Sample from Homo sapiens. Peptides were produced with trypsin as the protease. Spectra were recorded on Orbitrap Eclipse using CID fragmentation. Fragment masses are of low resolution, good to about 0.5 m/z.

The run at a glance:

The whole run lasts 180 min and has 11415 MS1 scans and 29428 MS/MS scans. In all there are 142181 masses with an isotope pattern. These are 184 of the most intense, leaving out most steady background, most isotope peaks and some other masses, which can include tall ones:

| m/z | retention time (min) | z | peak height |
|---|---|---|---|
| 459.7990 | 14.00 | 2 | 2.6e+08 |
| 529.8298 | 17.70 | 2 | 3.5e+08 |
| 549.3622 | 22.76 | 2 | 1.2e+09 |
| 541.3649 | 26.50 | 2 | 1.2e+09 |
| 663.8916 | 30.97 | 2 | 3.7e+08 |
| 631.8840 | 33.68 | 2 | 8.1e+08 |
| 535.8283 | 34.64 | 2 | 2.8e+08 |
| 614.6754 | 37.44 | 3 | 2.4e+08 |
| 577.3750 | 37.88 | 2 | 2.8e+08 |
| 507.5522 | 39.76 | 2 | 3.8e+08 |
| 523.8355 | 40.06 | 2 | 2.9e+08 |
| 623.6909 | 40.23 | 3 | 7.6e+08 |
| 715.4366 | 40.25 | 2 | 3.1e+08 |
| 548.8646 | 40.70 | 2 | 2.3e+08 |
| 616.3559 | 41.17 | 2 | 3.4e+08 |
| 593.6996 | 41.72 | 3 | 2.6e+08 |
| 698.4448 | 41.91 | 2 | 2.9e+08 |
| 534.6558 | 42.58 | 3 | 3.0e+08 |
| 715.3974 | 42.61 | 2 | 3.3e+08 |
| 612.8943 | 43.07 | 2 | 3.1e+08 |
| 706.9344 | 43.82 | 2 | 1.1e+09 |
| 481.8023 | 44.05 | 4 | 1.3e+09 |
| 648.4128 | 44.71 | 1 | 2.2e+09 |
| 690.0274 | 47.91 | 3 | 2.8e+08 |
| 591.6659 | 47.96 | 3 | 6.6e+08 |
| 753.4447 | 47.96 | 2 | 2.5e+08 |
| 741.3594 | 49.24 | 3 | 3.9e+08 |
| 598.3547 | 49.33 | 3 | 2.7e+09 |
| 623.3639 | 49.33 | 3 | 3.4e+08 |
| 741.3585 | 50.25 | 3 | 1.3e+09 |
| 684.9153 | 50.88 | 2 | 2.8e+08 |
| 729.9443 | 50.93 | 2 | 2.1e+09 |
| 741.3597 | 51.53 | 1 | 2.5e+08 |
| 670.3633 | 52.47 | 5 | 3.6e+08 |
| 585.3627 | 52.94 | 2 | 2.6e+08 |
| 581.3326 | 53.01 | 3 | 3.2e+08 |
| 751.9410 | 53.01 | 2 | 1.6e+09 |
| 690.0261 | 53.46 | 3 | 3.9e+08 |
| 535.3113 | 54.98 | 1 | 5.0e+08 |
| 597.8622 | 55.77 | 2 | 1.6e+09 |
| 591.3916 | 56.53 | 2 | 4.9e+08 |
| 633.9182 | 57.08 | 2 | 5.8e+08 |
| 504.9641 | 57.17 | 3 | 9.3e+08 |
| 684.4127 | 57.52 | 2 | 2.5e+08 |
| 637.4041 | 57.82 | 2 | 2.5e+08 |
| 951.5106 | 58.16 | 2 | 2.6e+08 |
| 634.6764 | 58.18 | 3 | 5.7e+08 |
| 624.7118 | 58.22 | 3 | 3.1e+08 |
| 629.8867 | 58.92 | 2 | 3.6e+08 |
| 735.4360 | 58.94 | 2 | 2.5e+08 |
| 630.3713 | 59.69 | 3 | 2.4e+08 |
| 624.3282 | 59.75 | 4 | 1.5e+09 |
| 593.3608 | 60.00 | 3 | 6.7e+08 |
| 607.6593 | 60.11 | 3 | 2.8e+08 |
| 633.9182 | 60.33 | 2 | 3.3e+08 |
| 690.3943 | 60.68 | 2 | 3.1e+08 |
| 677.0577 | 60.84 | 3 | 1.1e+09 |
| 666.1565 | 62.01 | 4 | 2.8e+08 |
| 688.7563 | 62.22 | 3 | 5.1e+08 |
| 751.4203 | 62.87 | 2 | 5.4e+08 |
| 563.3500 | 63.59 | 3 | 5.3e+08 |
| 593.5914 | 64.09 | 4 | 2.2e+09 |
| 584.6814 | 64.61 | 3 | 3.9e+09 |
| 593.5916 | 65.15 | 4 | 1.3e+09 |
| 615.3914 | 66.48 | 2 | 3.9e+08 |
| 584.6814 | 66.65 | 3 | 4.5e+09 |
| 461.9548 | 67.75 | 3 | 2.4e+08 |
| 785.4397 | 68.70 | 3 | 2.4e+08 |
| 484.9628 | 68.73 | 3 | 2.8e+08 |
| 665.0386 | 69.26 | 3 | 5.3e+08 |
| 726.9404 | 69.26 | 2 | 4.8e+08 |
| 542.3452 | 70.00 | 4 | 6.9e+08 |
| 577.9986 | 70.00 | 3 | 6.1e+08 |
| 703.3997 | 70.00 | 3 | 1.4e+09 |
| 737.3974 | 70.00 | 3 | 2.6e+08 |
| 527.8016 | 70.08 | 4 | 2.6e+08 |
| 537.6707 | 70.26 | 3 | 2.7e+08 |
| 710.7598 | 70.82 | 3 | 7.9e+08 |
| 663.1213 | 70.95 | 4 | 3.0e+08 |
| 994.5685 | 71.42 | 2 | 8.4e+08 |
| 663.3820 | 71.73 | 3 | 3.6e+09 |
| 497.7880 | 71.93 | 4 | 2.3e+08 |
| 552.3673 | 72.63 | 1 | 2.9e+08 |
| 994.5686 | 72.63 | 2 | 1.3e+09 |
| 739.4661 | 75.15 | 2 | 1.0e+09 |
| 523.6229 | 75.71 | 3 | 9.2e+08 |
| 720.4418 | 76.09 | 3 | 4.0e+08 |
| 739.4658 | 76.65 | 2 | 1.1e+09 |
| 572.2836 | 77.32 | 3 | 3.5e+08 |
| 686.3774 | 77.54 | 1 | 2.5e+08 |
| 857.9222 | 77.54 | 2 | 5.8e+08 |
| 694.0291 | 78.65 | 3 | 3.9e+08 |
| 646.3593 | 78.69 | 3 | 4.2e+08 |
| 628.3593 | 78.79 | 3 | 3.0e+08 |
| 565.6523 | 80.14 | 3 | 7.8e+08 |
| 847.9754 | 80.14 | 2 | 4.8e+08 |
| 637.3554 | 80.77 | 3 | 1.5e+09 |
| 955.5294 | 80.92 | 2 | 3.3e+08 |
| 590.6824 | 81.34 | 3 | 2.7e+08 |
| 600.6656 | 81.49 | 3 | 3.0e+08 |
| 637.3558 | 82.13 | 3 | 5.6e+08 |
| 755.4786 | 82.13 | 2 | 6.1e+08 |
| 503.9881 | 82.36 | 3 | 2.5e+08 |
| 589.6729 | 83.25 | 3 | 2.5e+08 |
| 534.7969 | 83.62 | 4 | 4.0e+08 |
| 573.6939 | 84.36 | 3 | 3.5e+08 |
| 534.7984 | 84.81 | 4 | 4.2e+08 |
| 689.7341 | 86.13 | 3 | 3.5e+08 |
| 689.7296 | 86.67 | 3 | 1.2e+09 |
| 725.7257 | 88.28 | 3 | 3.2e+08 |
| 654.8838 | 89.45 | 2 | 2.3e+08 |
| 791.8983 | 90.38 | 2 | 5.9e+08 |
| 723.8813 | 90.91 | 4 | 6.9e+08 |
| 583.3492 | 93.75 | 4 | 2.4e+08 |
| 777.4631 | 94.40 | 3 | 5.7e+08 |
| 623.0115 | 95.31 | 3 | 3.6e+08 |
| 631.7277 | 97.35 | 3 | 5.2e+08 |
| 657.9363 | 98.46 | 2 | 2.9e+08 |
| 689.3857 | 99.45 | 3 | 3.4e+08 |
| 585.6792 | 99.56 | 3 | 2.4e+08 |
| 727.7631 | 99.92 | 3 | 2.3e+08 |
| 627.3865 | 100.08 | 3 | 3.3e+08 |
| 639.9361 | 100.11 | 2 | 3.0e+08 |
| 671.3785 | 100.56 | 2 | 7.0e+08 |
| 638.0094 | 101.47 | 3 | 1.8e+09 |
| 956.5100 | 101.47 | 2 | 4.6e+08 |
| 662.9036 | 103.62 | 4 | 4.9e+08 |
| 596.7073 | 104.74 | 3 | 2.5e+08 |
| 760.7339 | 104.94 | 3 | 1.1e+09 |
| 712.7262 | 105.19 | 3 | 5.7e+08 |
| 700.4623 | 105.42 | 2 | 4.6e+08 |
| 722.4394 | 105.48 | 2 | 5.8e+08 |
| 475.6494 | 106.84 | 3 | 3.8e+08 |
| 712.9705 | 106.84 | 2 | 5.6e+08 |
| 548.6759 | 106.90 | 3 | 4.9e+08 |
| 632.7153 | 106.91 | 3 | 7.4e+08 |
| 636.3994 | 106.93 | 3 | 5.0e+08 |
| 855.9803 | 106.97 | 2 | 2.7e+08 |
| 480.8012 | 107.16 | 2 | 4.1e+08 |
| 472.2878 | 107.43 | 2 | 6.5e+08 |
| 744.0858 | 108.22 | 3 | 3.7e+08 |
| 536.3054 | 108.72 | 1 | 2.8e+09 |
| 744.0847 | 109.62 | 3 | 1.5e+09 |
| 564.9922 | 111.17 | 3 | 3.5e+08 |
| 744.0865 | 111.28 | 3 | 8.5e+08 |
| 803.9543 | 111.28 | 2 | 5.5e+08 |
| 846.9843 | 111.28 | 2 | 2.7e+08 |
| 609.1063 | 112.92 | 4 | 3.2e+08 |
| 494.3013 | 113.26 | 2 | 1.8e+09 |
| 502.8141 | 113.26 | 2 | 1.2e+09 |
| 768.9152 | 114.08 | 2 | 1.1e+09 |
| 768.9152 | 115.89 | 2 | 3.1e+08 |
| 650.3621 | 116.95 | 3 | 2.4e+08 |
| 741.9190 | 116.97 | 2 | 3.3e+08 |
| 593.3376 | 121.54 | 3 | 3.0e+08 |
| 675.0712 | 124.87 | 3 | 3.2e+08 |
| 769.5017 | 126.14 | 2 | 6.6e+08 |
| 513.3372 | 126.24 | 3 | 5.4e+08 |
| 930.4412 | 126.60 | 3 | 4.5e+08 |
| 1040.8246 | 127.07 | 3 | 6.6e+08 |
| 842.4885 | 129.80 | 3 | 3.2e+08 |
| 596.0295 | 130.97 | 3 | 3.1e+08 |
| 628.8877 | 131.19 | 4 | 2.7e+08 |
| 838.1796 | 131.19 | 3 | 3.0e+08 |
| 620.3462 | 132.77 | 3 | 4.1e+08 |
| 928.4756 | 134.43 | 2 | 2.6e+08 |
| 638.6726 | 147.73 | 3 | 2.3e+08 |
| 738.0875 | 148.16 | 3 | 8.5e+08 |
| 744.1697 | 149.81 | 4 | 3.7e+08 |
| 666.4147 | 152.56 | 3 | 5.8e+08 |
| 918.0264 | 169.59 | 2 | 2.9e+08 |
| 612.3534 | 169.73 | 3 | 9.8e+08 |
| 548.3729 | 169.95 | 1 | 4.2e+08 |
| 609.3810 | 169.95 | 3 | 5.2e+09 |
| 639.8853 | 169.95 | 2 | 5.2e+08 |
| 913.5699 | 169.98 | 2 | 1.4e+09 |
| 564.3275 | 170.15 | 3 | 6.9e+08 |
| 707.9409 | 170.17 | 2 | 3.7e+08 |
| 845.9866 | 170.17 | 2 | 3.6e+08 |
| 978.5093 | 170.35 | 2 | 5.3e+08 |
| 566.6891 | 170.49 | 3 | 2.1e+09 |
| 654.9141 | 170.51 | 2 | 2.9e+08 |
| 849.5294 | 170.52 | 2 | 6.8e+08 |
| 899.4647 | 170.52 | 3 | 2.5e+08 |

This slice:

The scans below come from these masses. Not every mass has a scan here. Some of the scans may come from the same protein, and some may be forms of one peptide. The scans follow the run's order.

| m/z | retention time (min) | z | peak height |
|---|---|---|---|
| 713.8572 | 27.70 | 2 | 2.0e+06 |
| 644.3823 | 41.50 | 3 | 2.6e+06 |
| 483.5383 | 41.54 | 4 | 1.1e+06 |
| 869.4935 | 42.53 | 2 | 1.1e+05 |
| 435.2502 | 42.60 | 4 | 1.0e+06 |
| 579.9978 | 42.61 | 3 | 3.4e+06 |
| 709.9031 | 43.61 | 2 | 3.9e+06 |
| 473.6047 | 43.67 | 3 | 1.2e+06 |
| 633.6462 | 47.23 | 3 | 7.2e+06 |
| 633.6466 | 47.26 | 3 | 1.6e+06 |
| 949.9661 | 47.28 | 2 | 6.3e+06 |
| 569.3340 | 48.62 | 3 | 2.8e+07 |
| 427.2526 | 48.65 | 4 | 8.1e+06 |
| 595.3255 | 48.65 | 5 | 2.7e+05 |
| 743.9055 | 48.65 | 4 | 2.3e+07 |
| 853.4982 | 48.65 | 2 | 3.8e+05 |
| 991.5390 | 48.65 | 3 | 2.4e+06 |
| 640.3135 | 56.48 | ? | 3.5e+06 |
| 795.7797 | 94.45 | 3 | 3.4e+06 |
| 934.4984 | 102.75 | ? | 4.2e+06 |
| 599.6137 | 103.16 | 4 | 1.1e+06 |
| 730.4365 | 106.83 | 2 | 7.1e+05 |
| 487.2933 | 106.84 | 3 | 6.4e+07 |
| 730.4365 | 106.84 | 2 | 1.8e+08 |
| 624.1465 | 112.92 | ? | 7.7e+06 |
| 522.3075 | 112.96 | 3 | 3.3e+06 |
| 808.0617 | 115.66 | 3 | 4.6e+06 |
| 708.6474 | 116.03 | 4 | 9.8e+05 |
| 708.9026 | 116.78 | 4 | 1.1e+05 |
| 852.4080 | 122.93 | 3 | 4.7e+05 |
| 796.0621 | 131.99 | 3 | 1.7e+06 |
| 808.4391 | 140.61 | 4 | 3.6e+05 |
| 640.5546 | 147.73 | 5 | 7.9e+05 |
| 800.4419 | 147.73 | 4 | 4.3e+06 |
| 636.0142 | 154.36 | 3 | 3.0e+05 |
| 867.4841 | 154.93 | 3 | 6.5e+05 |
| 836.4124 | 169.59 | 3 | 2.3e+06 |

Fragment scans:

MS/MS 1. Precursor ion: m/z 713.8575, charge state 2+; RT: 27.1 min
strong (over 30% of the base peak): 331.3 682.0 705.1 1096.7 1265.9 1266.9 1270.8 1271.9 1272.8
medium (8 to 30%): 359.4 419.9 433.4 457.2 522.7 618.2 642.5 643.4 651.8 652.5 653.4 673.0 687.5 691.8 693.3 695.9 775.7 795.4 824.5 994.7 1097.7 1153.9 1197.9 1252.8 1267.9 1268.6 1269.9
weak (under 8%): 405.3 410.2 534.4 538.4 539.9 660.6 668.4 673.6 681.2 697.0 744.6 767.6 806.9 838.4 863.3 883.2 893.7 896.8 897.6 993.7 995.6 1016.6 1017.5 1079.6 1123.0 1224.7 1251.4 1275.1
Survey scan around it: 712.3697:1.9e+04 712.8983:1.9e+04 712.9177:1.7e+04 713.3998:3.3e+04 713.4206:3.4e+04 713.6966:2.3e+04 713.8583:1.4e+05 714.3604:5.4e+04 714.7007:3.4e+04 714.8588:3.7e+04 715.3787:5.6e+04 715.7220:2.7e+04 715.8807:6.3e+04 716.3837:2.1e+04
Top candidate: (+304.21)-QTTC(+57.02)WDGVR [highly likely]
From: Thymocyte nuclear protein 1 (THYN1, Q9P016)
Interpreted peaks: y3 (331.3), a1 (405.3), b1 (433.4), b2 (534.4), precursor-H2O²⁺ (705.1), a4 (767.6), y7 (893.7), y8 (994.7), y8 iso1 (995.6), b6-NH3 (1079.6), b6 (1096.7), b6 iso1 (1097.7), a8 (1224.7), b8 (1252.8)

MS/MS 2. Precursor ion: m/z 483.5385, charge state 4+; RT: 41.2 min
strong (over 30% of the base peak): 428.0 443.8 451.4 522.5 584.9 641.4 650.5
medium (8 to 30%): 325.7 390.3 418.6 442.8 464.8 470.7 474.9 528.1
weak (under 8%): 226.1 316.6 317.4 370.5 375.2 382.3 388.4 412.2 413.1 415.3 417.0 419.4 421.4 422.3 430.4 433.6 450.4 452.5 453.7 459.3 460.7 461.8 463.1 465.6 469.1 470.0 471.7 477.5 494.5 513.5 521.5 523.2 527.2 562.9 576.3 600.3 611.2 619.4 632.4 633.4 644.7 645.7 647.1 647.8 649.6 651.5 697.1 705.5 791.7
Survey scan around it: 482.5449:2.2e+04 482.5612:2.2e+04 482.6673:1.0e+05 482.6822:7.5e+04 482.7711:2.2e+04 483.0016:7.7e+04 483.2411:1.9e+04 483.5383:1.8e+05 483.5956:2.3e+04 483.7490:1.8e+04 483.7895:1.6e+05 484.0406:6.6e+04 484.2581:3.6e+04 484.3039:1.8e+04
Top candidate: (+304.21)-HLNATVNNLQAK(+304.21) [almost certain]
From: Protein RUFY3 (RUFY3, Q7L099)
Interpreted peaks: y3²⁺ (325.7), y1 (451.4), y1 iso1 (452.5), b6²⁺ (470.7), y2 (522.5), b7²⁺ (528.1), b8²⁺ (584.9), a3 or b9²⁺ (641.4), y3 (650.5)

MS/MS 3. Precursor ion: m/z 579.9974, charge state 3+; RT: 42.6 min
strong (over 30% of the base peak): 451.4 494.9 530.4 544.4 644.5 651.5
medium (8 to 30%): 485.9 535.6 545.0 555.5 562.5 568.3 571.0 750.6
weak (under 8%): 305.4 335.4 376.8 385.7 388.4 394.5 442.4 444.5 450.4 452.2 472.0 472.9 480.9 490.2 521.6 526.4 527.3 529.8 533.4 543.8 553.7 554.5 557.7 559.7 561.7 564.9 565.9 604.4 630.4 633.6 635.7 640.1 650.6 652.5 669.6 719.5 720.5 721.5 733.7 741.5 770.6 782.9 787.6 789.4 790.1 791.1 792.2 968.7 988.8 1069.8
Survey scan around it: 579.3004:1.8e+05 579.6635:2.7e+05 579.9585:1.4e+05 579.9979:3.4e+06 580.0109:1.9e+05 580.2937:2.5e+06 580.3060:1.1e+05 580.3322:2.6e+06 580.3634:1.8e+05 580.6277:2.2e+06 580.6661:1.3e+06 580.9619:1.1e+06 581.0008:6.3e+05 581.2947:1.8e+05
Top candidate: (+304.21)-HINTW(+31.99)VAEK(+304.21) [highly likely]
From: Serpin B6 (SERPINB6, P35237)
Interpreted peaks: b3²⁺ (335.4), b4-H2O²⁺ (376.8), b1 (442.4), y1 (451.4), y1 iso1 (452.2), b5-H2O²⁺ (485.9), b5²⁺ (494.9), y6²⁺ or b6-H2O²⁺ (535.6), b6²⁺ (544.4), b2 (555.5), y2-H2O (562.5), b7-H2O²⁺ (571.0), b8²⁺ (644.5), y3 (651.5), b3 (669.6), y4 (750.6), b4 (770.6), y5 (968.7)

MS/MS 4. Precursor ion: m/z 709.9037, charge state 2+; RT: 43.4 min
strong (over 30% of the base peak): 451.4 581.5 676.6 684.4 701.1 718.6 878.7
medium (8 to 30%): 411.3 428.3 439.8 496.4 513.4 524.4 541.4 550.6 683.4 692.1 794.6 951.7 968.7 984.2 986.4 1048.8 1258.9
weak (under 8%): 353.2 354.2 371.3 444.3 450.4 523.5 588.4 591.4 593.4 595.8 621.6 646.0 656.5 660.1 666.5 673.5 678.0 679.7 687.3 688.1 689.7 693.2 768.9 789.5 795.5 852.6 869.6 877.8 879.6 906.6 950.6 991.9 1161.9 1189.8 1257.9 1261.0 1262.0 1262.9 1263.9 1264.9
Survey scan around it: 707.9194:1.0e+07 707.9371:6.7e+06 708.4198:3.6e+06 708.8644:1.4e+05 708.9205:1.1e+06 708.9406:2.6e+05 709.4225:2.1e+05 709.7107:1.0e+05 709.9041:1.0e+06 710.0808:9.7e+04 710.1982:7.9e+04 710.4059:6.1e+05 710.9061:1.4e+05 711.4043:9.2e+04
Top candidate: QELGIC(+57.02)PAVK(+304.21) [almost certain]
From: Multifunctional protein CAD (CAD, P27708)
Interpreted peaks: b3-H2O (353.2), b3-NH3 (354.2), b3 (371.3), b4-NH3 (411.3), b4 (428.3), y5²⁺ (439.8), y1 (451.4), y6²⁺ (496.4), a5 (513.4), b5-H2O (523.5), b5-NH3 (524.4), b5 (541.4), y2 (550.6), y8²⁺ (581.5), y3 (621.6), y9²⁺ (646.0), a6 (673.5), b6-H2O (683.4), b6-NH3 (684.4), precursor-H2O²⁺ (701.1), y4 (718.6), b8-NH3 (852.6), b8 (869.6), y5 (878.7), y5 iso1 (879.6), b9-H2O (950.6), b9-NH3 (951.7), b9 (968.7), y7 (1048.8), y8 (1161.9)

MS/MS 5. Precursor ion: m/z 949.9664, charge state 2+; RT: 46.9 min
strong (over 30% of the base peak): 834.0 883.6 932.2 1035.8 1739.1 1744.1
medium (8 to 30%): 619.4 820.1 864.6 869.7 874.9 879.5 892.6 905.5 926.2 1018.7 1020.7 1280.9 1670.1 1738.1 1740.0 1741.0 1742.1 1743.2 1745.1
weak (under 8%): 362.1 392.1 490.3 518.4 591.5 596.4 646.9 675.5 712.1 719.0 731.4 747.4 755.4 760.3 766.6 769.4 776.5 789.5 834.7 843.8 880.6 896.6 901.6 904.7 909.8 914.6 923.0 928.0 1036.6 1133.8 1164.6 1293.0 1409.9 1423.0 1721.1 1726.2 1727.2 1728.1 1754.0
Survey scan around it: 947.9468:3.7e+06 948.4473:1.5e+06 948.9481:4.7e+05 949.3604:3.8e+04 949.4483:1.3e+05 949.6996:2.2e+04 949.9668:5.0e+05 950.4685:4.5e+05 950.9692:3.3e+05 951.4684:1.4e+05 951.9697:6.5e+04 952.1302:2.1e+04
Top candidate: (+304.21)-GQEFLRPC(+57.02)GSTEVD [almost certain]
From: Prolyl 4-hydroxylase subunit alpha-2 (P4HA2, O15460)
Interpreted peaks: b2 (490.3), a3 (591.5), b3 (619.4), b4 (766.6), b12²⁺ (834.0), y8 (864.6), b13-H2O²⁺ (874.9), b5 (879.5), b5 iso1 (880.6), b13²⁺ (883.6), b6-NH3 (1018.7), y9 (1020.7), b6 (1035.8), y10 (1133.8), y11 (1280.9), b8 (1293.0), y12 (1409.9), a13 (1738.1)

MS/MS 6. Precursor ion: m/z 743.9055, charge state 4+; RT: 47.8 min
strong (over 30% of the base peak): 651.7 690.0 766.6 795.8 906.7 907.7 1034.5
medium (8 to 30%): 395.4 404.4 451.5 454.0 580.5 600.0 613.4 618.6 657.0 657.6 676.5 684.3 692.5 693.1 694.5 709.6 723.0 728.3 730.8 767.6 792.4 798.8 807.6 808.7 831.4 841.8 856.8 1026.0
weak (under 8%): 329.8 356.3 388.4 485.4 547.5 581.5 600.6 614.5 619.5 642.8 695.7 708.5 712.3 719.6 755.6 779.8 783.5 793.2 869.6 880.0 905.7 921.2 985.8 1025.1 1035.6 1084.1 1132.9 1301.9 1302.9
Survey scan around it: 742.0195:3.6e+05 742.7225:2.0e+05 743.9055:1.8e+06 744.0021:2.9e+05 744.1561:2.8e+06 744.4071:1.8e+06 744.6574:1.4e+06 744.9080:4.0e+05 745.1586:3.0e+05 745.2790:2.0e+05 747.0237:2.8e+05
Top candidate: (+304.21)-SQSSIVPEEEQAANK(+304.21)GEEK(+304.21) [almost certain]
From: SWI/SNF-related matrix-associated actin-dependent regulator of chromatin subfamily E member 1 (SMARCE1, Q969G3)
Interpreted peaks: b5²⁺ (404.4), y1 (451.5), b6²⁺ (454.0), y2 (580.5), y2 iso1 (581.5), y5²⁺ (600.0), y6²⁺ (657.0), b4-H2O (676.5), y13³⁺ (690.0), y3-NH3 or y7²⁺ (692.5), b4 (694.5), b4 iso1 (695.7), y3 (709.6), y14³⁺ (723.0), y8²⁺ (728.3), y4 (766.6), y4 iso1 (767.6), y9²⁺ (792.4), b12²⁺ (795.8), b5 (807.6), b5 iso1 (808.7), b13²⁺ (831.4), y10²⁺ (856.8), b6 (906.7), b6 iso1 (907.7), y11²⁺ (921.2), y13²⁺ (1034.5)

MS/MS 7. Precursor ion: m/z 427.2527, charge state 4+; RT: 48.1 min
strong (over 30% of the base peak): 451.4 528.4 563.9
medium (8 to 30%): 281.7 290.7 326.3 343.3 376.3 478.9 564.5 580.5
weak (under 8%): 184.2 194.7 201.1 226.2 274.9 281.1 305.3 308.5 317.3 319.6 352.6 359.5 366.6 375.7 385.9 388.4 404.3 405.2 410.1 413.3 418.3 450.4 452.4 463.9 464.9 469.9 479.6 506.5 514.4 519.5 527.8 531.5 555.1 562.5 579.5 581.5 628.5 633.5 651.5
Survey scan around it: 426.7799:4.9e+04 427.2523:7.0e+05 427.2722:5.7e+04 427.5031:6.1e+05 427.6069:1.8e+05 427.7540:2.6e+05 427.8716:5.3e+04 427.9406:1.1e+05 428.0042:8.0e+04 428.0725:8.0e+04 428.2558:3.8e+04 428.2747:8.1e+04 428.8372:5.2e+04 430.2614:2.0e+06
Compared with scan 3, this peptide measures about 31.99 Da lighter. Shared peaks include that scan's y1. Shifted by that mass, divided by the ion's charge: that scan's b5²⁺ to 478.9, b6²⁺ to 528.4, b8²⁺ to 628.5.
Top candidate: (+304.21)-HINTWVAEK(+304.21) [almost certain]
From: Serpin B6 (SERPINB6, P35237)
Interpreted peaks: y2²⁺ (290.7), y3²⁺ or b3-H2O²⁺ (326.3), y1 (451.4), y1 iso1 (452.4), b5²⁺ (478.9), b6²⁺ (528.4), y2-H2O (562.5), b7²⁺ (563.9), y2 (580.5), y2 iso1 (581.5), b8²⁺ (628.5)

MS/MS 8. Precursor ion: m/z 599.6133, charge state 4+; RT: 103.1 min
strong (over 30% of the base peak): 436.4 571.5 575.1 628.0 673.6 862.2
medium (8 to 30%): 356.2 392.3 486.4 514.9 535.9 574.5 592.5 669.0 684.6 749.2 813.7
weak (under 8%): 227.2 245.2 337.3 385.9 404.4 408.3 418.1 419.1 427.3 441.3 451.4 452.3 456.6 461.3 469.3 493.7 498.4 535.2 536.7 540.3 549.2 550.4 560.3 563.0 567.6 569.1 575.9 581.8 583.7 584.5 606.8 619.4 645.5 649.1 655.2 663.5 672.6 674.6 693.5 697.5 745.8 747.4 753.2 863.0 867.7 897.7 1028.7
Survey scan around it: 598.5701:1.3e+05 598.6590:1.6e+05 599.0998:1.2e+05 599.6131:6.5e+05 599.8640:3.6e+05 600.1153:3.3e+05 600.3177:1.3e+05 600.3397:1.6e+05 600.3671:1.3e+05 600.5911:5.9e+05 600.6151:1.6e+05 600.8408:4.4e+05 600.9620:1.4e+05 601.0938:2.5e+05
Top candidate: (+304.21)-SPIAPEELALVHNLRK(+304.21) [almost certain]
From: Small ribosomal subunit protein mS29 (DAP3, P51398)
Interpreted peaks: b1 (392.3), y1 (451.4), y5²⁺ (486.4), b7²⁺ (514.9), y6²⁺ (535.9), b8²⁺ (571.5), a3 (574.5), y12³⁺ (575.1), y7²⁺ (592.5), y8²⁺ (628.0), y15³⁺ (669.0), b4 (673.6), b4 iso1 (674.6), y9²⁺ (684.6), y10²⁺ (749.2), y11²⁺ (813.7), y12²⁺ (862.2), y13²⁺ (897.7), b7 (1028.7)

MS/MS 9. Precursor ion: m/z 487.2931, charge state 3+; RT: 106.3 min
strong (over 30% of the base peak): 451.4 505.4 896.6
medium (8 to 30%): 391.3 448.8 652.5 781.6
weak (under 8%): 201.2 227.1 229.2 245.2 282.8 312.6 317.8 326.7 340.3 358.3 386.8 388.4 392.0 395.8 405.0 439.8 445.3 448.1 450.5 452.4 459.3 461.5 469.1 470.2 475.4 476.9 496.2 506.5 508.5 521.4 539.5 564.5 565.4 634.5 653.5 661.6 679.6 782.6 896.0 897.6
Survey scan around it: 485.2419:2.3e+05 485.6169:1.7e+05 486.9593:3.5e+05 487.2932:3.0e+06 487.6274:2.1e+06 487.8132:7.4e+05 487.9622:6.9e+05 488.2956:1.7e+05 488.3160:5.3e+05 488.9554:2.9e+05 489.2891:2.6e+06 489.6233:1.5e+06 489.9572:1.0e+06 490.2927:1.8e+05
Top candidate: (+304.21)-FSIEDLK(+304.21) [almost certain]
From: Thymocyte nuclear protein 1 (THYN1, Q9P016)
Interpreted peaks: y2²⁺ (282.8), b4²⁺ (391.3), y4²⁺ (405.0), b5²⁺ (448.8), y1 (451.4), b2 (539.5), y2 (564.5), y2 iso1 (565.4), b3-H2O (634.5), b3 (652.5), b3 iso1 (653.5), y3-H2O (661.6), y3 (679.6), b4 (781.6), b4 iso1 (782.6), b5 (896.6), b5 iso1 (897.6)

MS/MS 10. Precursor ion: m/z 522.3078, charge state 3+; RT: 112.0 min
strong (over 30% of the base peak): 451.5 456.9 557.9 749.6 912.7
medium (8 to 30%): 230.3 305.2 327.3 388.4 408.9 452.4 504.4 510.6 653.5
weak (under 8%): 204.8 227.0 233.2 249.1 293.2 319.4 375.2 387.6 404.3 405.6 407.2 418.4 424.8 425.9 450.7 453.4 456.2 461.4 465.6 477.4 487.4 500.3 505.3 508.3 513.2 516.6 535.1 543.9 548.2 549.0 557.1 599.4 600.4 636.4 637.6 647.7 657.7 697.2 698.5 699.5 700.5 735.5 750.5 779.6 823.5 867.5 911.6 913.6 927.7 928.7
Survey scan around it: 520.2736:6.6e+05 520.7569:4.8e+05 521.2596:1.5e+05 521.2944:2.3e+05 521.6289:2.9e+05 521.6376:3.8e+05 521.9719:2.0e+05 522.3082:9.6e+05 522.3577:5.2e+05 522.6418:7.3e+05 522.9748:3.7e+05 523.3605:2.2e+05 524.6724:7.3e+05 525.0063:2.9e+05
Top candidate: (+304.21)-ISMLYMAK(+304.21) [almost certain]
From: Shootin-1 (SHTN1, A0MZ66)
Interpreted peaks: y3²⁺ (327.3), y4²⁺ (408.9), b1 (418.4), y1 (451.5), y1 iso1 (452.4), b5²⁺ (456.9), y5²⁺ (465.6), b2-H2O (487.4), y2-H2O (504.4), b7²⁺ (557.9), y3 (653.5), b4 (749.6), b4 iso1 (750.5), b5 (912.7), b5 iso1 (913.6)

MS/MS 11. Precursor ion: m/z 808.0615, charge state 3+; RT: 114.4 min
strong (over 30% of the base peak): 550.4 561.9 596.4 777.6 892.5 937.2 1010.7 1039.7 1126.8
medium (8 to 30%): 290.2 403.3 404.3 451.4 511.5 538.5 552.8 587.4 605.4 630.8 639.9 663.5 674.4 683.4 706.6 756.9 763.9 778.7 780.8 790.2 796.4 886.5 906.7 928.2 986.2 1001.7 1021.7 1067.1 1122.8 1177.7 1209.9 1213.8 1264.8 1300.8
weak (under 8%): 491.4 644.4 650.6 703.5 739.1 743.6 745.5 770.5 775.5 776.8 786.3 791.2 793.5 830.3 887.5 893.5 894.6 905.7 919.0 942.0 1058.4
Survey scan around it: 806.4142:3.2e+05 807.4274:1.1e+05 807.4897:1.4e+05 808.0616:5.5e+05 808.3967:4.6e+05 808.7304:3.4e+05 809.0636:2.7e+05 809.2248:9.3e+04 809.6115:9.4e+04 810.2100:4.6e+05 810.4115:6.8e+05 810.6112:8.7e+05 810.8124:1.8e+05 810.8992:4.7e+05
Top candidate: (+304.21)-VSSQAEDTSSSFDNLFIDR [almost certain]
From: DNA-directed RNA polymerase II subunit GRINL1A (POLR2M, P0CAP2)
Interpreted peaks: y2 (290.2), y3 (403.3), b2 (491.4), y4 (550.4), b9-H2O²⁺ (596.4), b9²⁺ (605.4), y5 (663.5), b4 (706.6), y6 or b5 (777.6), y7 (892.5), y7 iso1 (893.5), b6 (906.7), b15-H2O²⁺ (928.2), b15²⁺ (937.2), b7 (1021.7), y8 (1039.7), b17-H2O²⁺ (1058.4), b17²⁺ (1067.1), b8 (1122.8), y9 (1126.8), y10 (1213.8), y11 (1300.8)

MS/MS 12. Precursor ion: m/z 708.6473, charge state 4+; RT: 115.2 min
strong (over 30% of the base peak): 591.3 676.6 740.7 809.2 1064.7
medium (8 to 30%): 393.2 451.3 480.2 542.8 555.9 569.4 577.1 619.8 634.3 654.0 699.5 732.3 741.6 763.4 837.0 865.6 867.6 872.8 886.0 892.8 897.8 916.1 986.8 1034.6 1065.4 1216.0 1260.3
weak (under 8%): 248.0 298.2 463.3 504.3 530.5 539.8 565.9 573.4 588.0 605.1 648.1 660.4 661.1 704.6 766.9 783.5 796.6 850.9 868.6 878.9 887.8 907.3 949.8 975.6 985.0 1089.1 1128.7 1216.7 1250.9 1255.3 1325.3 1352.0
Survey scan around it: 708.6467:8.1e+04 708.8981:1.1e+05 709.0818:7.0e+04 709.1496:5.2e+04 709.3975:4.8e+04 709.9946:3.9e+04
Top candidate: (+304.21)-ASQLPAETLHQITELC(+57.02)GAK(+304.21)R [almost certain]
From: RalBP1-associated Eps domain-containing protein 2 (REPS2, Q8NFH8)
Interpreted peaks: b2 (463.3), b3 (591.3), y9²⁺ or a4 (676.6), b11-H2O²⁺ or y10-NH3²⁺ (732.3), y10²⁺ (740.7), y11²⁺ (809.2), y12²⁺ (865.6), b6 (872.8), y13-H2O²⁺ (907.3), y13²⁺ (916.1), y16²⁺ (1064.7), b9 (1216.0), y9 (1352.0)

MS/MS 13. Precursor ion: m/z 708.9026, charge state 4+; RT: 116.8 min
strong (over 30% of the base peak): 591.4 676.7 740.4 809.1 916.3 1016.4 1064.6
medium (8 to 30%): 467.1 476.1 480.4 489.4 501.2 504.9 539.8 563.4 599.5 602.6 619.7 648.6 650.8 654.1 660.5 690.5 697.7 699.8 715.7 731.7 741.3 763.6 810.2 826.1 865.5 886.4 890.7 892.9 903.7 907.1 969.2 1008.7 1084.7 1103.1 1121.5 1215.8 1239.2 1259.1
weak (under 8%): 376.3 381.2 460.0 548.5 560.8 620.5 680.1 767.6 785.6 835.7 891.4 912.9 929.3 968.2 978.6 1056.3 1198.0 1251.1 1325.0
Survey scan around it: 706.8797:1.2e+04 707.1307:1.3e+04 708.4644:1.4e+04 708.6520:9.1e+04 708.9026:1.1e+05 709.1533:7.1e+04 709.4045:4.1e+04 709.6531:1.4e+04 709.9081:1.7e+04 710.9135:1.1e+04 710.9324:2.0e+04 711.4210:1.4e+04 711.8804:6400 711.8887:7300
Top candidate: (+304.21)-ASQLPAETLHQITELC(+57.02)GAK(+304.21)R isolated at M+1 [highly likely]
From: RalBP1-associated Eps domain-containing protein 2 (REPS2, Q8NFH8)
Interpreted peaks: b1 (376.3), y6²⁺ (504.9), y11³⁺ (539.8), a3 (563.4), b3 (591.4), y3-H2O (660.5), b10²⁺ or y9²⁺ (676.7), y10²⁺ (740.4), y11²⁺ (809.1), y12²⁺ (865.5), b14-H2O²⁺ (903.7), y13-H2O²⁺ (907.1), y13²⁺ (916.3), b15²⁺ (969.2), y6 (1008.7), y15²⁺ (1016.4), y16²⁺ (1064.6), y17²⁺ (1121.5), b9 (1215.8)

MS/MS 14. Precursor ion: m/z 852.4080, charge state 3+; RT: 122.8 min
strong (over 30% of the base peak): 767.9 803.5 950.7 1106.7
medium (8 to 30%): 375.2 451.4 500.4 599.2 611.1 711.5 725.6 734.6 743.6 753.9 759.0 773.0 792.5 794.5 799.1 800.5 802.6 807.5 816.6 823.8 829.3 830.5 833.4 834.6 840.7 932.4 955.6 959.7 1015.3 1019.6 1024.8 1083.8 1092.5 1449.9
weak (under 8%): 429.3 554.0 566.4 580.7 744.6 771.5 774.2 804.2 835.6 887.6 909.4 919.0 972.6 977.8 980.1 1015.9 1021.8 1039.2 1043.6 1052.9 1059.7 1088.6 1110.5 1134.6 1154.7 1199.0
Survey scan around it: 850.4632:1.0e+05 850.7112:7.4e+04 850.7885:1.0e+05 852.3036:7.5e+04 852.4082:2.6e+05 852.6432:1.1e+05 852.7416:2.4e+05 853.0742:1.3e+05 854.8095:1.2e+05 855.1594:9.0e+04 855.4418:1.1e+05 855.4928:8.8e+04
Top candidate: (+304.21)-QYFSEM(+15.99)PW(+31.99)LAVPYTDEAR [highly likely]
From: Nucleoredoxin (NXN, Q6DKJ4)
Interpreted peaks: y3 (375.2), y12²⁺ or b3-H2O (725.6), b3 (743.6), b3 iso1 (744.6), b9-H2O²⁺ (759.0), b9²⁺ (767.9), b10-H2O²⁺ (794.5), y13²⁺ (799.1), a4 (802.6), b10²⁺ (803.5), b4 (830.5), y7-NH3 (834.6), y7-NH3 iso1 (835.6), y8 (950.7), b5 (959.7), y9 (1021.8), b14-H2O²⁺ (1024.8), b6-H2O (1088.6), b6 (1106.7), y10 (1134.6), y12 (1449.9)

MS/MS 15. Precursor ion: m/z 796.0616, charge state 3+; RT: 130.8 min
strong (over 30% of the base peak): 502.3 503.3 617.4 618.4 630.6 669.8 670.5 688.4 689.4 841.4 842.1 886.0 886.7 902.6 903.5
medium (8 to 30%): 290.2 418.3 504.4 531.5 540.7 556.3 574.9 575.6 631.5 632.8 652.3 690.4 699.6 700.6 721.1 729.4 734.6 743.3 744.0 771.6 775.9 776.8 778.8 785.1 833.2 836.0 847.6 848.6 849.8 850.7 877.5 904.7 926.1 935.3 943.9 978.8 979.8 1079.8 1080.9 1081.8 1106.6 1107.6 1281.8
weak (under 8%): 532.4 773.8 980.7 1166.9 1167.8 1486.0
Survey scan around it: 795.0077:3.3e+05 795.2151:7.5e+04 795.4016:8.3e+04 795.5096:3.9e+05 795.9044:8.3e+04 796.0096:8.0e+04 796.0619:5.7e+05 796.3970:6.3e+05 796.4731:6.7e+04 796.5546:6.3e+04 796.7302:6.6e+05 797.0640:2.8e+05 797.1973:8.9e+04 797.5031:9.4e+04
Top candidate: (+304.21)-LIVC(+57.02)GMTSNGFTIADPDDR [almost certain]
From: RNA-binding protein RO60 (RO60, P10155)
Interpreted peaks: y2 (290.2), b1 (418.3), y4 (502.3), y4 iso1 (503.3), b2 (531.5), b2 iso1 (532.4), y5 (617.4), y5 iso1 (618.4), b3 (630.6), b10²⁺ (669.8), y6 (688.4), y6 iso1 (689.4), b11²⁺ (743.3), b5 (847.6), y8 (902.6), b6 (978.8), b7 (1079.8), b7 iso1 (1080.9), y10 (1106.6), b8 (1166.9)

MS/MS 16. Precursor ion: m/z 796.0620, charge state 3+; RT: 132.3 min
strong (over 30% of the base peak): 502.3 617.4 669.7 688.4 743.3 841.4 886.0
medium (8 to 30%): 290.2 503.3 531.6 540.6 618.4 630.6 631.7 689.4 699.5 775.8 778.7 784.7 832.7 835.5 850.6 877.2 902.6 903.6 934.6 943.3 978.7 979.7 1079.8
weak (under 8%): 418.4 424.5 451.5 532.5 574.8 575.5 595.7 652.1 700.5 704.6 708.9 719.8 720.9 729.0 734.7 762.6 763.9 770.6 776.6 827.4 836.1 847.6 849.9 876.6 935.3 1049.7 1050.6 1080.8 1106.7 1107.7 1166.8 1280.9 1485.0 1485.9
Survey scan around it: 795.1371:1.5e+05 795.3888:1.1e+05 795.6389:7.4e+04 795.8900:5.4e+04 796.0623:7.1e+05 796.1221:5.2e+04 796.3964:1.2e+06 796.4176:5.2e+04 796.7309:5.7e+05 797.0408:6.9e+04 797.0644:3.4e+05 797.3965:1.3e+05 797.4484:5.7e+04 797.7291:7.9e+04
Same precursor as scan 15, but 2 min later. Shared peaks include scan 15's b8, b10²⁺, b11²⁺, y2, y4, y5, y6 and y8.
Top candidate: (+304.21)-LIVC(+57.02)GMTSNGFTIADPDDR [almost certain]
From: RNA-binding protein RO60 (RO60, P10155)
Interpreted peaks: y2 (290.2), b1 (418.4), y4 (502.3), y4 iso1 (503.3), b2 (531.6), b2 iso1 (532.5), b7²⁺ (540.6), y5 (617.4), y5 iso1 (618.4), b3 (630.6), b3 iso1 (631.7), b10²⁺ (669.7), y6 (688.4), y6 iso1 (689.4), b11²⁺ (743.3), a4 (762.6), y14²⁺ (770.6), b12-H2O²⁺ (784.7), b13-H2O²⁺ (841.4), b5 (847.6), b14-H2O²⁺ (876.6), y8 (902.6), y8 iso1 (903.6), b15²⁺ (943.3), b6 (978.7), b6 iso1 (979.7), y9 (1049.7), y9 iso1 (1050.6), b7 (1079.8), b7 iso1 (1080.8), b8 (1166.8), b9 (1280.9), b11 (1485.0), b11 iso1 (1485.9)

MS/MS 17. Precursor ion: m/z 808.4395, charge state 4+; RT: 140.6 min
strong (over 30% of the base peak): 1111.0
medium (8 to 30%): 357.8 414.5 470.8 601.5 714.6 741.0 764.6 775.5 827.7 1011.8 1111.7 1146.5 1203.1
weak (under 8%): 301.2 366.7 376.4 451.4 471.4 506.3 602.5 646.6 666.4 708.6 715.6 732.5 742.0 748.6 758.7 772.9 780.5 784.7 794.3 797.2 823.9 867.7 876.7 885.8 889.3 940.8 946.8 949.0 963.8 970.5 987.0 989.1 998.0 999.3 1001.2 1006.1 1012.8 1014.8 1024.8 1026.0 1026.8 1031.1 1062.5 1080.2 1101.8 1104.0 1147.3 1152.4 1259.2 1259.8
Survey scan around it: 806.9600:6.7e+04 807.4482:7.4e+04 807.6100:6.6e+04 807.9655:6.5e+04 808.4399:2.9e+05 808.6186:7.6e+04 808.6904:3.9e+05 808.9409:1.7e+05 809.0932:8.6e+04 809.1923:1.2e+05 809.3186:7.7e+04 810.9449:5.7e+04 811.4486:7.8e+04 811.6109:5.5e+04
Top candidate: (+304.21)-APQLLIAPFK(+304.21)EEDEW(+31.99)DSPHIVR [more likely than not]
From: Prolyl 4-hydroxylase subunit alpha-2 (P4HA2, O15460), if the peptide is right
Interpreted peaks: b4²⁺ (357.8), b1 (376.4), b5²⁺ (414.5), b3 (601.5), b3 iso1 (602.5), y6 (708.6), b4 (714.6), b4 iso1 (715.6), y15³⁺ (741.0), y16³⁺ (764.6), b5 (827.7), b6 (940.8), b7 (1011.8), b7 iso1 (1012.8), y15²⁺ (1111.0), y16²⁺ (1146.5), y17²⁺ (1203.1)

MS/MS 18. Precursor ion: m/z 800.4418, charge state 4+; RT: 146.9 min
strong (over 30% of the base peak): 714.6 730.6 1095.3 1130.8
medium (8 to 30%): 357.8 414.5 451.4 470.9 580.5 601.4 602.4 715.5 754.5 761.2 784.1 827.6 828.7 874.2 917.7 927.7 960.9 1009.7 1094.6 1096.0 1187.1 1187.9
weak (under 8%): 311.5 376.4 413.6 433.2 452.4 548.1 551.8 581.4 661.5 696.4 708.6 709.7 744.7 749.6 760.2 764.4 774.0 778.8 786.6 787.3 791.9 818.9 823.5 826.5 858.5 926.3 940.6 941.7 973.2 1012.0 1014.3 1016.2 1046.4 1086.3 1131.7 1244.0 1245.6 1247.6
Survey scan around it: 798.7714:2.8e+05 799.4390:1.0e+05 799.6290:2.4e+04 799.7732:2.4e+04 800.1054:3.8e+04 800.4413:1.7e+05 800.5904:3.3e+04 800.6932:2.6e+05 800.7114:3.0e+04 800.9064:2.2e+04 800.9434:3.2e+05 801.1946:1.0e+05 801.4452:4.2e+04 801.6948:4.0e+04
Top candidate: (+304.21)-APQLLIAPFK(+304.21)EEDEWDSPHIVR [almost certain]
From: Prolyl 4-hydroxylase subunit alpha-2 (P4HA2, O15460)
Interpreted peaks: b4²⁺ (357.8), b1 (376.4), b5²⁺ (414.5), b6²⁺ (470.9), b3 (601.4), b3 iso1 (602.4), b4-H2O (696.4), y6 (708.6), b4 (714.6), b4 iso1 (715.5), y7 (823.5), b5 (827.6), b6 (940.6), y8 (1009.7), y15²⁺ (1094.6), b14²⁺ (1096.0)

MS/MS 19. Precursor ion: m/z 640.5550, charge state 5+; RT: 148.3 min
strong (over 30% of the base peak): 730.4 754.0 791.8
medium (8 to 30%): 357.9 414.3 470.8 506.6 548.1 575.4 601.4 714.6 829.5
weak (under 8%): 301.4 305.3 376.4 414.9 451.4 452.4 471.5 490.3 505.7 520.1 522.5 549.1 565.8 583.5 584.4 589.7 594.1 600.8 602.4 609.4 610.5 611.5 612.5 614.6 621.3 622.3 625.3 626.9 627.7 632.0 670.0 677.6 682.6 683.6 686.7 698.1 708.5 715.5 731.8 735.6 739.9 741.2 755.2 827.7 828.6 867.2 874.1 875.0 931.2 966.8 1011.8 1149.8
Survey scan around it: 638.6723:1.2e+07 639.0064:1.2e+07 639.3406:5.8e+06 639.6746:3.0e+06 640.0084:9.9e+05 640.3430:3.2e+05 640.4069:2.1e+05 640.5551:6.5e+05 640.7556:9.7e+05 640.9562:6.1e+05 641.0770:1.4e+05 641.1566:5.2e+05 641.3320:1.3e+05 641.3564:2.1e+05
The same neutral mass as scan 18, in a different charge state. The peaks in common include that scan's b1, b3, b4, b4²⁺, b5, b5²⁺ and b6²⁺.
Top candidate: (+304.21)-APQLLIAPFK(+304.21)EEDEWDSPHIVR [almost certain]
From: Prolyl 4-hydroxylase subunit alpha-2 (P4HA2, O15460)
Interpreted peaks: b4²⁺ (357.9), b1 (376.4), b5²⁺ (414.3), b6²⁺ (470.8), b7²⁺ or y4-H2O (506.6), b3-H2O (583.5), b3 (601.4), b3 iso1 (602.4), b4 (714.6), b4 iso1 (715.5), y15³⁺ (730.4), y16³⁺ (754.0), y17³⁺ (791.8), b5 (827.7), b5 iso1 (828.6), y18³⁺ (829.5), y19³⁺ (867.2)

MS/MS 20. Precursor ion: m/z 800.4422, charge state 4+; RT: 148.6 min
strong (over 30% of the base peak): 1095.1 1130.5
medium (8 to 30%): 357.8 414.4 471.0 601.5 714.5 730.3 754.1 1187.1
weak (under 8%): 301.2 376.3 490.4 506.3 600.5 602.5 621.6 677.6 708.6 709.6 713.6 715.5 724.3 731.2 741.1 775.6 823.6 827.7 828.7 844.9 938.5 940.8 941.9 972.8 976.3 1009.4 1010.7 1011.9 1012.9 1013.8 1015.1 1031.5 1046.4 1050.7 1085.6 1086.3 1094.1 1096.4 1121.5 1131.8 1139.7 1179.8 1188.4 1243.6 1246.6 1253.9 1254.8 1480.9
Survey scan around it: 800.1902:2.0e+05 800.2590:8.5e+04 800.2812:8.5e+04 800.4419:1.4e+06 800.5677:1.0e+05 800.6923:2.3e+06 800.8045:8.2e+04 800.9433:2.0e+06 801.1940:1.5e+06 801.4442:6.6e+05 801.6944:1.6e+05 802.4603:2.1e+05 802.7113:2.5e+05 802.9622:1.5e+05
The same neutral mass as scan 19, at another charge and at about the same time. Shared peaks include scan 19's b3, b4, b4²⁺, b5, b5²⁺, b6²⁺, y15³⁺ and y16³⁺.
Top candidate: (+304.21)-APQLLIAPFK(+304.21)EEDEWDSPHIVR [almost certain]
From: Prolyl 4-hydroxylase subunit alpha-2 (P4HA2, O15460)
Interpreted peaks: b4²⁺ (357.8), b1 (376.3), b5²⁺ (414.4), b6²⁺ (471.0), b3 (601.5), b3 iso1 (602.5), y6 (708.6), y6 iso1 (709.6), b4 (714.5), b4 iso1 (715.5), y15³⁺ (730.3), y16³⁺ (754.1), y7 (823.6), b5 (827.7), b5 iso1 (828.7), b6 (940.8), b6 iso1 (941.9), b7 (1011.9), b7 iso1 (1012.9), y14²⁺ (1046.4), y16²⁺ (1130.5), y18²⁺ (1243.6), b16²⁺ (1246.6), y10 (1253.9), y10 iso1 (1254.8)

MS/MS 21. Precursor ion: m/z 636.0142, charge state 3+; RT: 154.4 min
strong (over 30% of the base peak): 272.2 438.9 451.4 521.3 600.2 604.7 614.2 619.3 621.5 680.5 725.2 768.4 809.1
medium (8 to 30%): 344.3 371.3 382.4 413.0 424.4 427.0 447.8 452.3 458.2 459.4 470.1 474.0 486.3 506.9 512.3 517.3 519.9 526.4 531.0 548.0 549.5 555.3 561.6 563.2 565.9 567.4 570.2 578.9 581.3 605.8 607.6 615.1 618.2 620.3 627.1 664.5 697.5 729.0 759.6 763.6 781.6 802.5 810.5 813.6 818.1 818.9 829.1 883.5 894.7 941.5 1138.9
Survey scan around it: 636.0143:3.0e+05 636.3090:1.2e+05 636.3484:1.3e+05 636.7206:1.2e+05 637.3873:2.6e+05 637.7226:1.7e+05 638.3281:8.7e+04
Top candidate: (+304.21)-YVITIEDFYSVPR [almost certain]
From: Ubiquitin carboxyl-terminal hydrolase 24 (USP24, Q9UPU5)
Interpreted peaks: y2 (272.2), y3 (371.3), y4 (458.2), y8²⁺ (506.9), b6²⁺ (512.3), b2 (567.4), y10²⁺ (614.2), y5 (621.5), b3 (680.5), b9²⁺ (725.2), b10-H2O²⁺ (759.6), b4-H2O (763.6), y6 or b10²⁺ (768.4), b4 (781.6), b11-H2O²⁺ (809.1), b11²⁺ (818.1), y7 (883.5), b5 (894.7)

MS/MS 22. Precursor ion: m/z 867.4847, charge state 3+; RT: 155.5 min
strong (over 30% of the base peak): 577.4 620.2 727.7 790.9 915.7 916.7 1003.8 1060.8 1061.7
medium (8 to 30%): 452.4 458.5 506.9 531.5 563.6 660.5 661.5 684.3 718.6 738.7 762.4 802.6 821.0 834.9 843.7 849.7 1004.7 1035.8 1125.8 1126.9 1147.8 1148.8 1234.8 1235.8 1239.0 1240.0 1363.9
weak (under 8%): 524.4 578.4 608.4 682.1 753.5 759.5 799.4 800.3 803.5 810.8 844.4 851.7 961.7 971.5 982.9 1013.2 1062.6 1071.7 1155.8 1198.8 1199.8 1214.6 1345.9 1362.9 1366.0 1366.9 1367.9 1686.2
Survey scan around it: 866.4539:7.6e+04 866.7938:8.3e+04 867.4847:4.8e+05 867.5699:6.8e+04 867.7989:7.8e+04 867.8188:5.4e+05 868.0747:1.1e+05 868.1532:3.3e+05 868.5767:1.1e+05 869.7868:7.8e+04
Top candidate: (+304.21)-NSAPQLPLLQSSGPFVEGSIVR [almost certain]
From: Structural maintenance of chromosomes protein 5 (SMC5, Q8IY18)
Interpreted peaks: b6²⁺ (458.5), y5 (531.5), b8²⁺ (563.6), b3 (577.4), b3 iso1 (578.4), b9²⁺ (620.2), y6 (660.5), y6 iso1 (661.5), y13²⁺ (682.1), b10²⁺ (684.3), b11-H2O²⁺ (718.6), b11²⁺ (727.7), y14²⁺ (738.7), y7 (759.5), b12-H2O²⁺ (762.4), b13-H2O²⁺ (790.9), b5 (802.6), b5 iso1 (803.5), y16²⁺ (843.7), b6 (915.7), b6 iso1 (916.7), b16²⁺ (971.5), y9 (1003.8), y9 iso1 (1004.7), b17²⁺ (1035.8), y10 (1060.8), y10 iso1 (1061.7), b8 (1125.8), y11 (1147.8), y11 iso1 (1148.8), y12 (1234.8), y12 iso1 (1235.8), b9 (1239.0), b9 iso1 (1240.0), y13-NH3 (1345.9), y13 (1362.9), b10 (1366.9), b10 iso1 (1367.9), y16 (1686.2)

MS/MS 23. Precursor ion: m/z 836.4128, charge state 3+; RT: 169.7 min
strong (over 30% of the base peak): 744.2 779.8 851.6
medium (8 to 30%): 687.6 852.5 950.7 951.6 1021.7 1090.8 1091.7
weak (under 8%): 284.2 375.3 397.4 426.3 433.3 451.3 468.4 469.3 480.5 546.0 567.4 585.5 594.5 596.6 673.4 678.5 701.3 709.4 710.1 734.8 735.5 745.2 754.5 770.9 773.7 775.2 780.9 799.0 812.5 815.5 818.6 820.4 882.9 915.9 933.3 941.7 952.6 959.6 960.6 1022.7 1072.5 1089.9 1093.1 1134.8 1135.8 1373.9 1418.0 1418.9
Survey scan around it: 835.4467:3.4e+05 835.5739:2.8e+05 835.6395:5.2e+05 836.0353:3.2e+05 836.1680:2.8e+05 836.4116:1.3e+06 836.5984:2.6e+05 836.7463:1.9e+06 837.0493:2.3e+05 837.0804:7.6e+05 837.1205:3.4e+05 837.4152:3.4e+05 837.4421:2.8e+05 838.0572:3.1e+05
Against scan 14, the neutral mass is about 47.99 Da lighter. The peaks in common include scan 14's b5, y8 and y9. Moved by the same mass, divided by the ion's charge: that scan's b9²⁺ to 744.2, b10²⁺ to 779.8.
Top candidate: (+304.21)-QYFSEMPWLAVPYTDEAR [almost certain]
From: Nucleoredoxin (NXN, Q6DKJ4)
Interpreted peaks: b6²⁺ (546.0), b7²⁺ (594.5), b8²⁺ (687.6), y12²⁺ (709.4), b9²⁺ (744.2), b10²⁺ (779.8), y7 (851.6), y7 iso1 (852.5), y8 (950.7), y8 iso1 (951.6), b5 (959.6), b5 iso1 (960.6), y9 (1021.7), y9 iso1 (1022.7), b6 (1090.8), b6 iso1 (1091.7)

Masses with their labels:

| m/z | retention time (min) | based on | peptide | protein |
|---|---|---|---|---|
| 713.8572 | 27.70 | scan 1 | (+304.21)-QTTC(+57.02)WDGVR | THYN1 |
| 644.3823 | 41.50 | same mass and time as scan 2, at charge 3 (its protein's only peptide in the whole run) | (+304.21)-HLNATVNNLQAK(+304.21) | RUFY3 (rests on one peptide) |
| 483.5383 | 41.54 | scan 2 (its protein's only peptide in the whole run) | (+304.21)-HLNATVNNLQAK(+304.21) | RUFY3 (rests on one peptide) |
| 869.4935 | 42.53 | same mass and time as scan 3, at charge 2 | (+304.21)-HINTW(+31.99)VAEK(+304.21) | SERPINB6 |
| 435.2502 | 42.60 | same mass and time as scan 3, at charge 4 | (+304.21)-HINTW(+31.99)VAEK(+304.21) | SERPINB6 |
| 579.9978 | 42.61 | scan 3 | (+304.21)-HINTW(+31.99)VAEK(+304.21) | SERPINB6 |
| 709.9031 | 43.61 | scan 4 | QELGIC(+57.02)PAVK(+304.21) | CAD |
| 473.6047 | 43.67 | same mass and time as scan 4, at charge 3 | QELGIC(+57.02)PAVK(+304.21) | CAD |
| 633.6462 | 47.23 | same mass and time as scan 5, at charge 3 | (+304.21)-GQEFLRPC(+57.02)GSTEVD | P4HA2 |
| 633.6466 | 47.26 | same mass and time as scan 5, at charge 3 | (+304.21)-GQEFLRPC(+57.02)GSTEVD | P4HA2 |
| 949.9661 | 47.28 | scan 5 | (+304.21)-GQEFLRPC(+57.02)GSTEVD | P4HA2 |
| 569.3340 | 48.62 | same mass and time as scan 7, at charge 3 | (+304.21)-HINTWVAEK(+304.21) | SERPINB6 |
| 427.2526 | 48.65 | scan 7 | (+304.21)-HINTWVAEK(+304.21) | SERPINB6 |
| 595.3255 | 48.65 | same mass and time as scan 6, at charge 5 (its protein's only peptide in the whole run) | (+304.21)-SQSSIVPEEEQAANK(+304.21)GEEK(+304.21) | SMARCE1 (rests on one peptide) |
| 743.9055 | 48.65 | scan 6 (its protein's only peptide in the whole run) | (+304.21)-SQSSIVPEEEQAANK(+304.21)GEEK(+304.21) | SMARCE1 (rests on one peptide) |
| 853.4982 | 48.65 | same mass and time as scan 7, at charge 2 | (+304.21)-HINTWVAEK(+304.21) | SERPINB6 |
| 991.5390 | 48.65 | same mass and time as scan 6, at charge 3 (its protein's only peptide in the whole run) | (+304.21)-SQSSIVPEEEQAANK(+304.21)GEEK(+304.21) | SMARCE1 (rests on one peptide) |
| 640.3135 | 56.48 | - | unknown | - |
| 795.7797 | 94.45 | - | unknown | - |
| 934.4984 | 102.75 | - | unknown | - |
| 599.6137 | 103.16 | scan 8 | (+304.21)-SPIAPEELALVHNLRK(+304.21) | DAP3 |
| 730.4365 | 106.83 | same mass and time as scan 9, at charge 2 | (+304.21)-FSIEDLK(+304.21) | THYN1 |
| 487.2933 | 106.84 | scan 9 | (+304.21)-FSIEDLK(+304.21) | THYN1 |
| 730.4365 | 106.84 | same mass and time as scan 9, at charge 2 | (+304.21)-FSIEDLK(+304.21) | THYN1 |
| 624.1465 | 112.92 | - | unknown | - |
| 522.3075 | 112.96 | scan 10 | (+304.21)-ISMLYMAK(+304.21) | SHTN1 |
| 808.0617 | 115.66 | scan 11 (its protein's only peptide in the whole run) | (+304.21)-VSSQAEDTSSSFDNLFIDR | POLR2M (rests on one peptide) |
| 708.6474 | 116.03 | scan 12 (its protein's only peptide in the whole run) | (+304.21)-ASQLPAETLHQITELC(+57.02)GAK(+304.21)R | REPS2 (rests on one peptide) |
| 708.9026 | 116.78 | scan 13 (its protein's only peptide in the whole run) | (+304.21)-ASQLPAETLHQITELC(+57.02)GAK(+304.21)R isolated at M+1 | REPS2 (rests on one peptide) |
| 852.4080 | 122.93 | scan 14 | (+304.21)-QYFSEM(+15.99)PW(+31.99)LAVPYTDEAR | NXN |
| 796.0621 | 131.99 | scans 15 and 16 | (+304.21)-LIVC(+57.02)GMTSNGFTIADPDDR | RO60 |
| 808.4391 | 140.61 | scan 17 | (+304.21)-APQLLIAPFK(+304.21)EEDEW(+31.99)DSPHIVR (uncertain) | P4HA2, if the peptide is right |
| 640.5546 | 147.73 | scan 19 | (+304.21)-APQLLIAPFK(+304.21)EEDEWDSPHIVR | P4HA2 |
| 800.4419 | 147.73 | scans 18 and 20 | (+304.21)-APQLLIAPFK(+304.21)EEDEWDSPHIVR | P4HA2 |
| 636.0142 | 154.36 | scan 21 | (+304.21)-YVITIEDFYSVPR | USP24 |
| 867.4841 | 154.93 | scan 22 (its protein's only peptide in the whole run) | (+304.21)-NSAPQLPLLQSSGPFVEGSIVR | SMC5 (rests on one peptide) |
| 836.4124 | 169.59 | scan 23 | (+304.21)-QYFSEMPWLAVPYTDEAR | NXN |

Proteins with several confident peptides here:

- Scans 1 and 9: 2 peptides of Thymocyte nuclear protein 1 (THYN1, Q9P016). These scans cover residues 75-81 and 86-94 of its 225 residues.
- Scans 5, 18, 19 and 20: 2 peptides of Prolyl 4-hydroxylase subunit alpha-2 (P4HA2, O15460). These scans cover residues 319-340 and 522-535 of its 535 residues. Scan 17 may belong here too.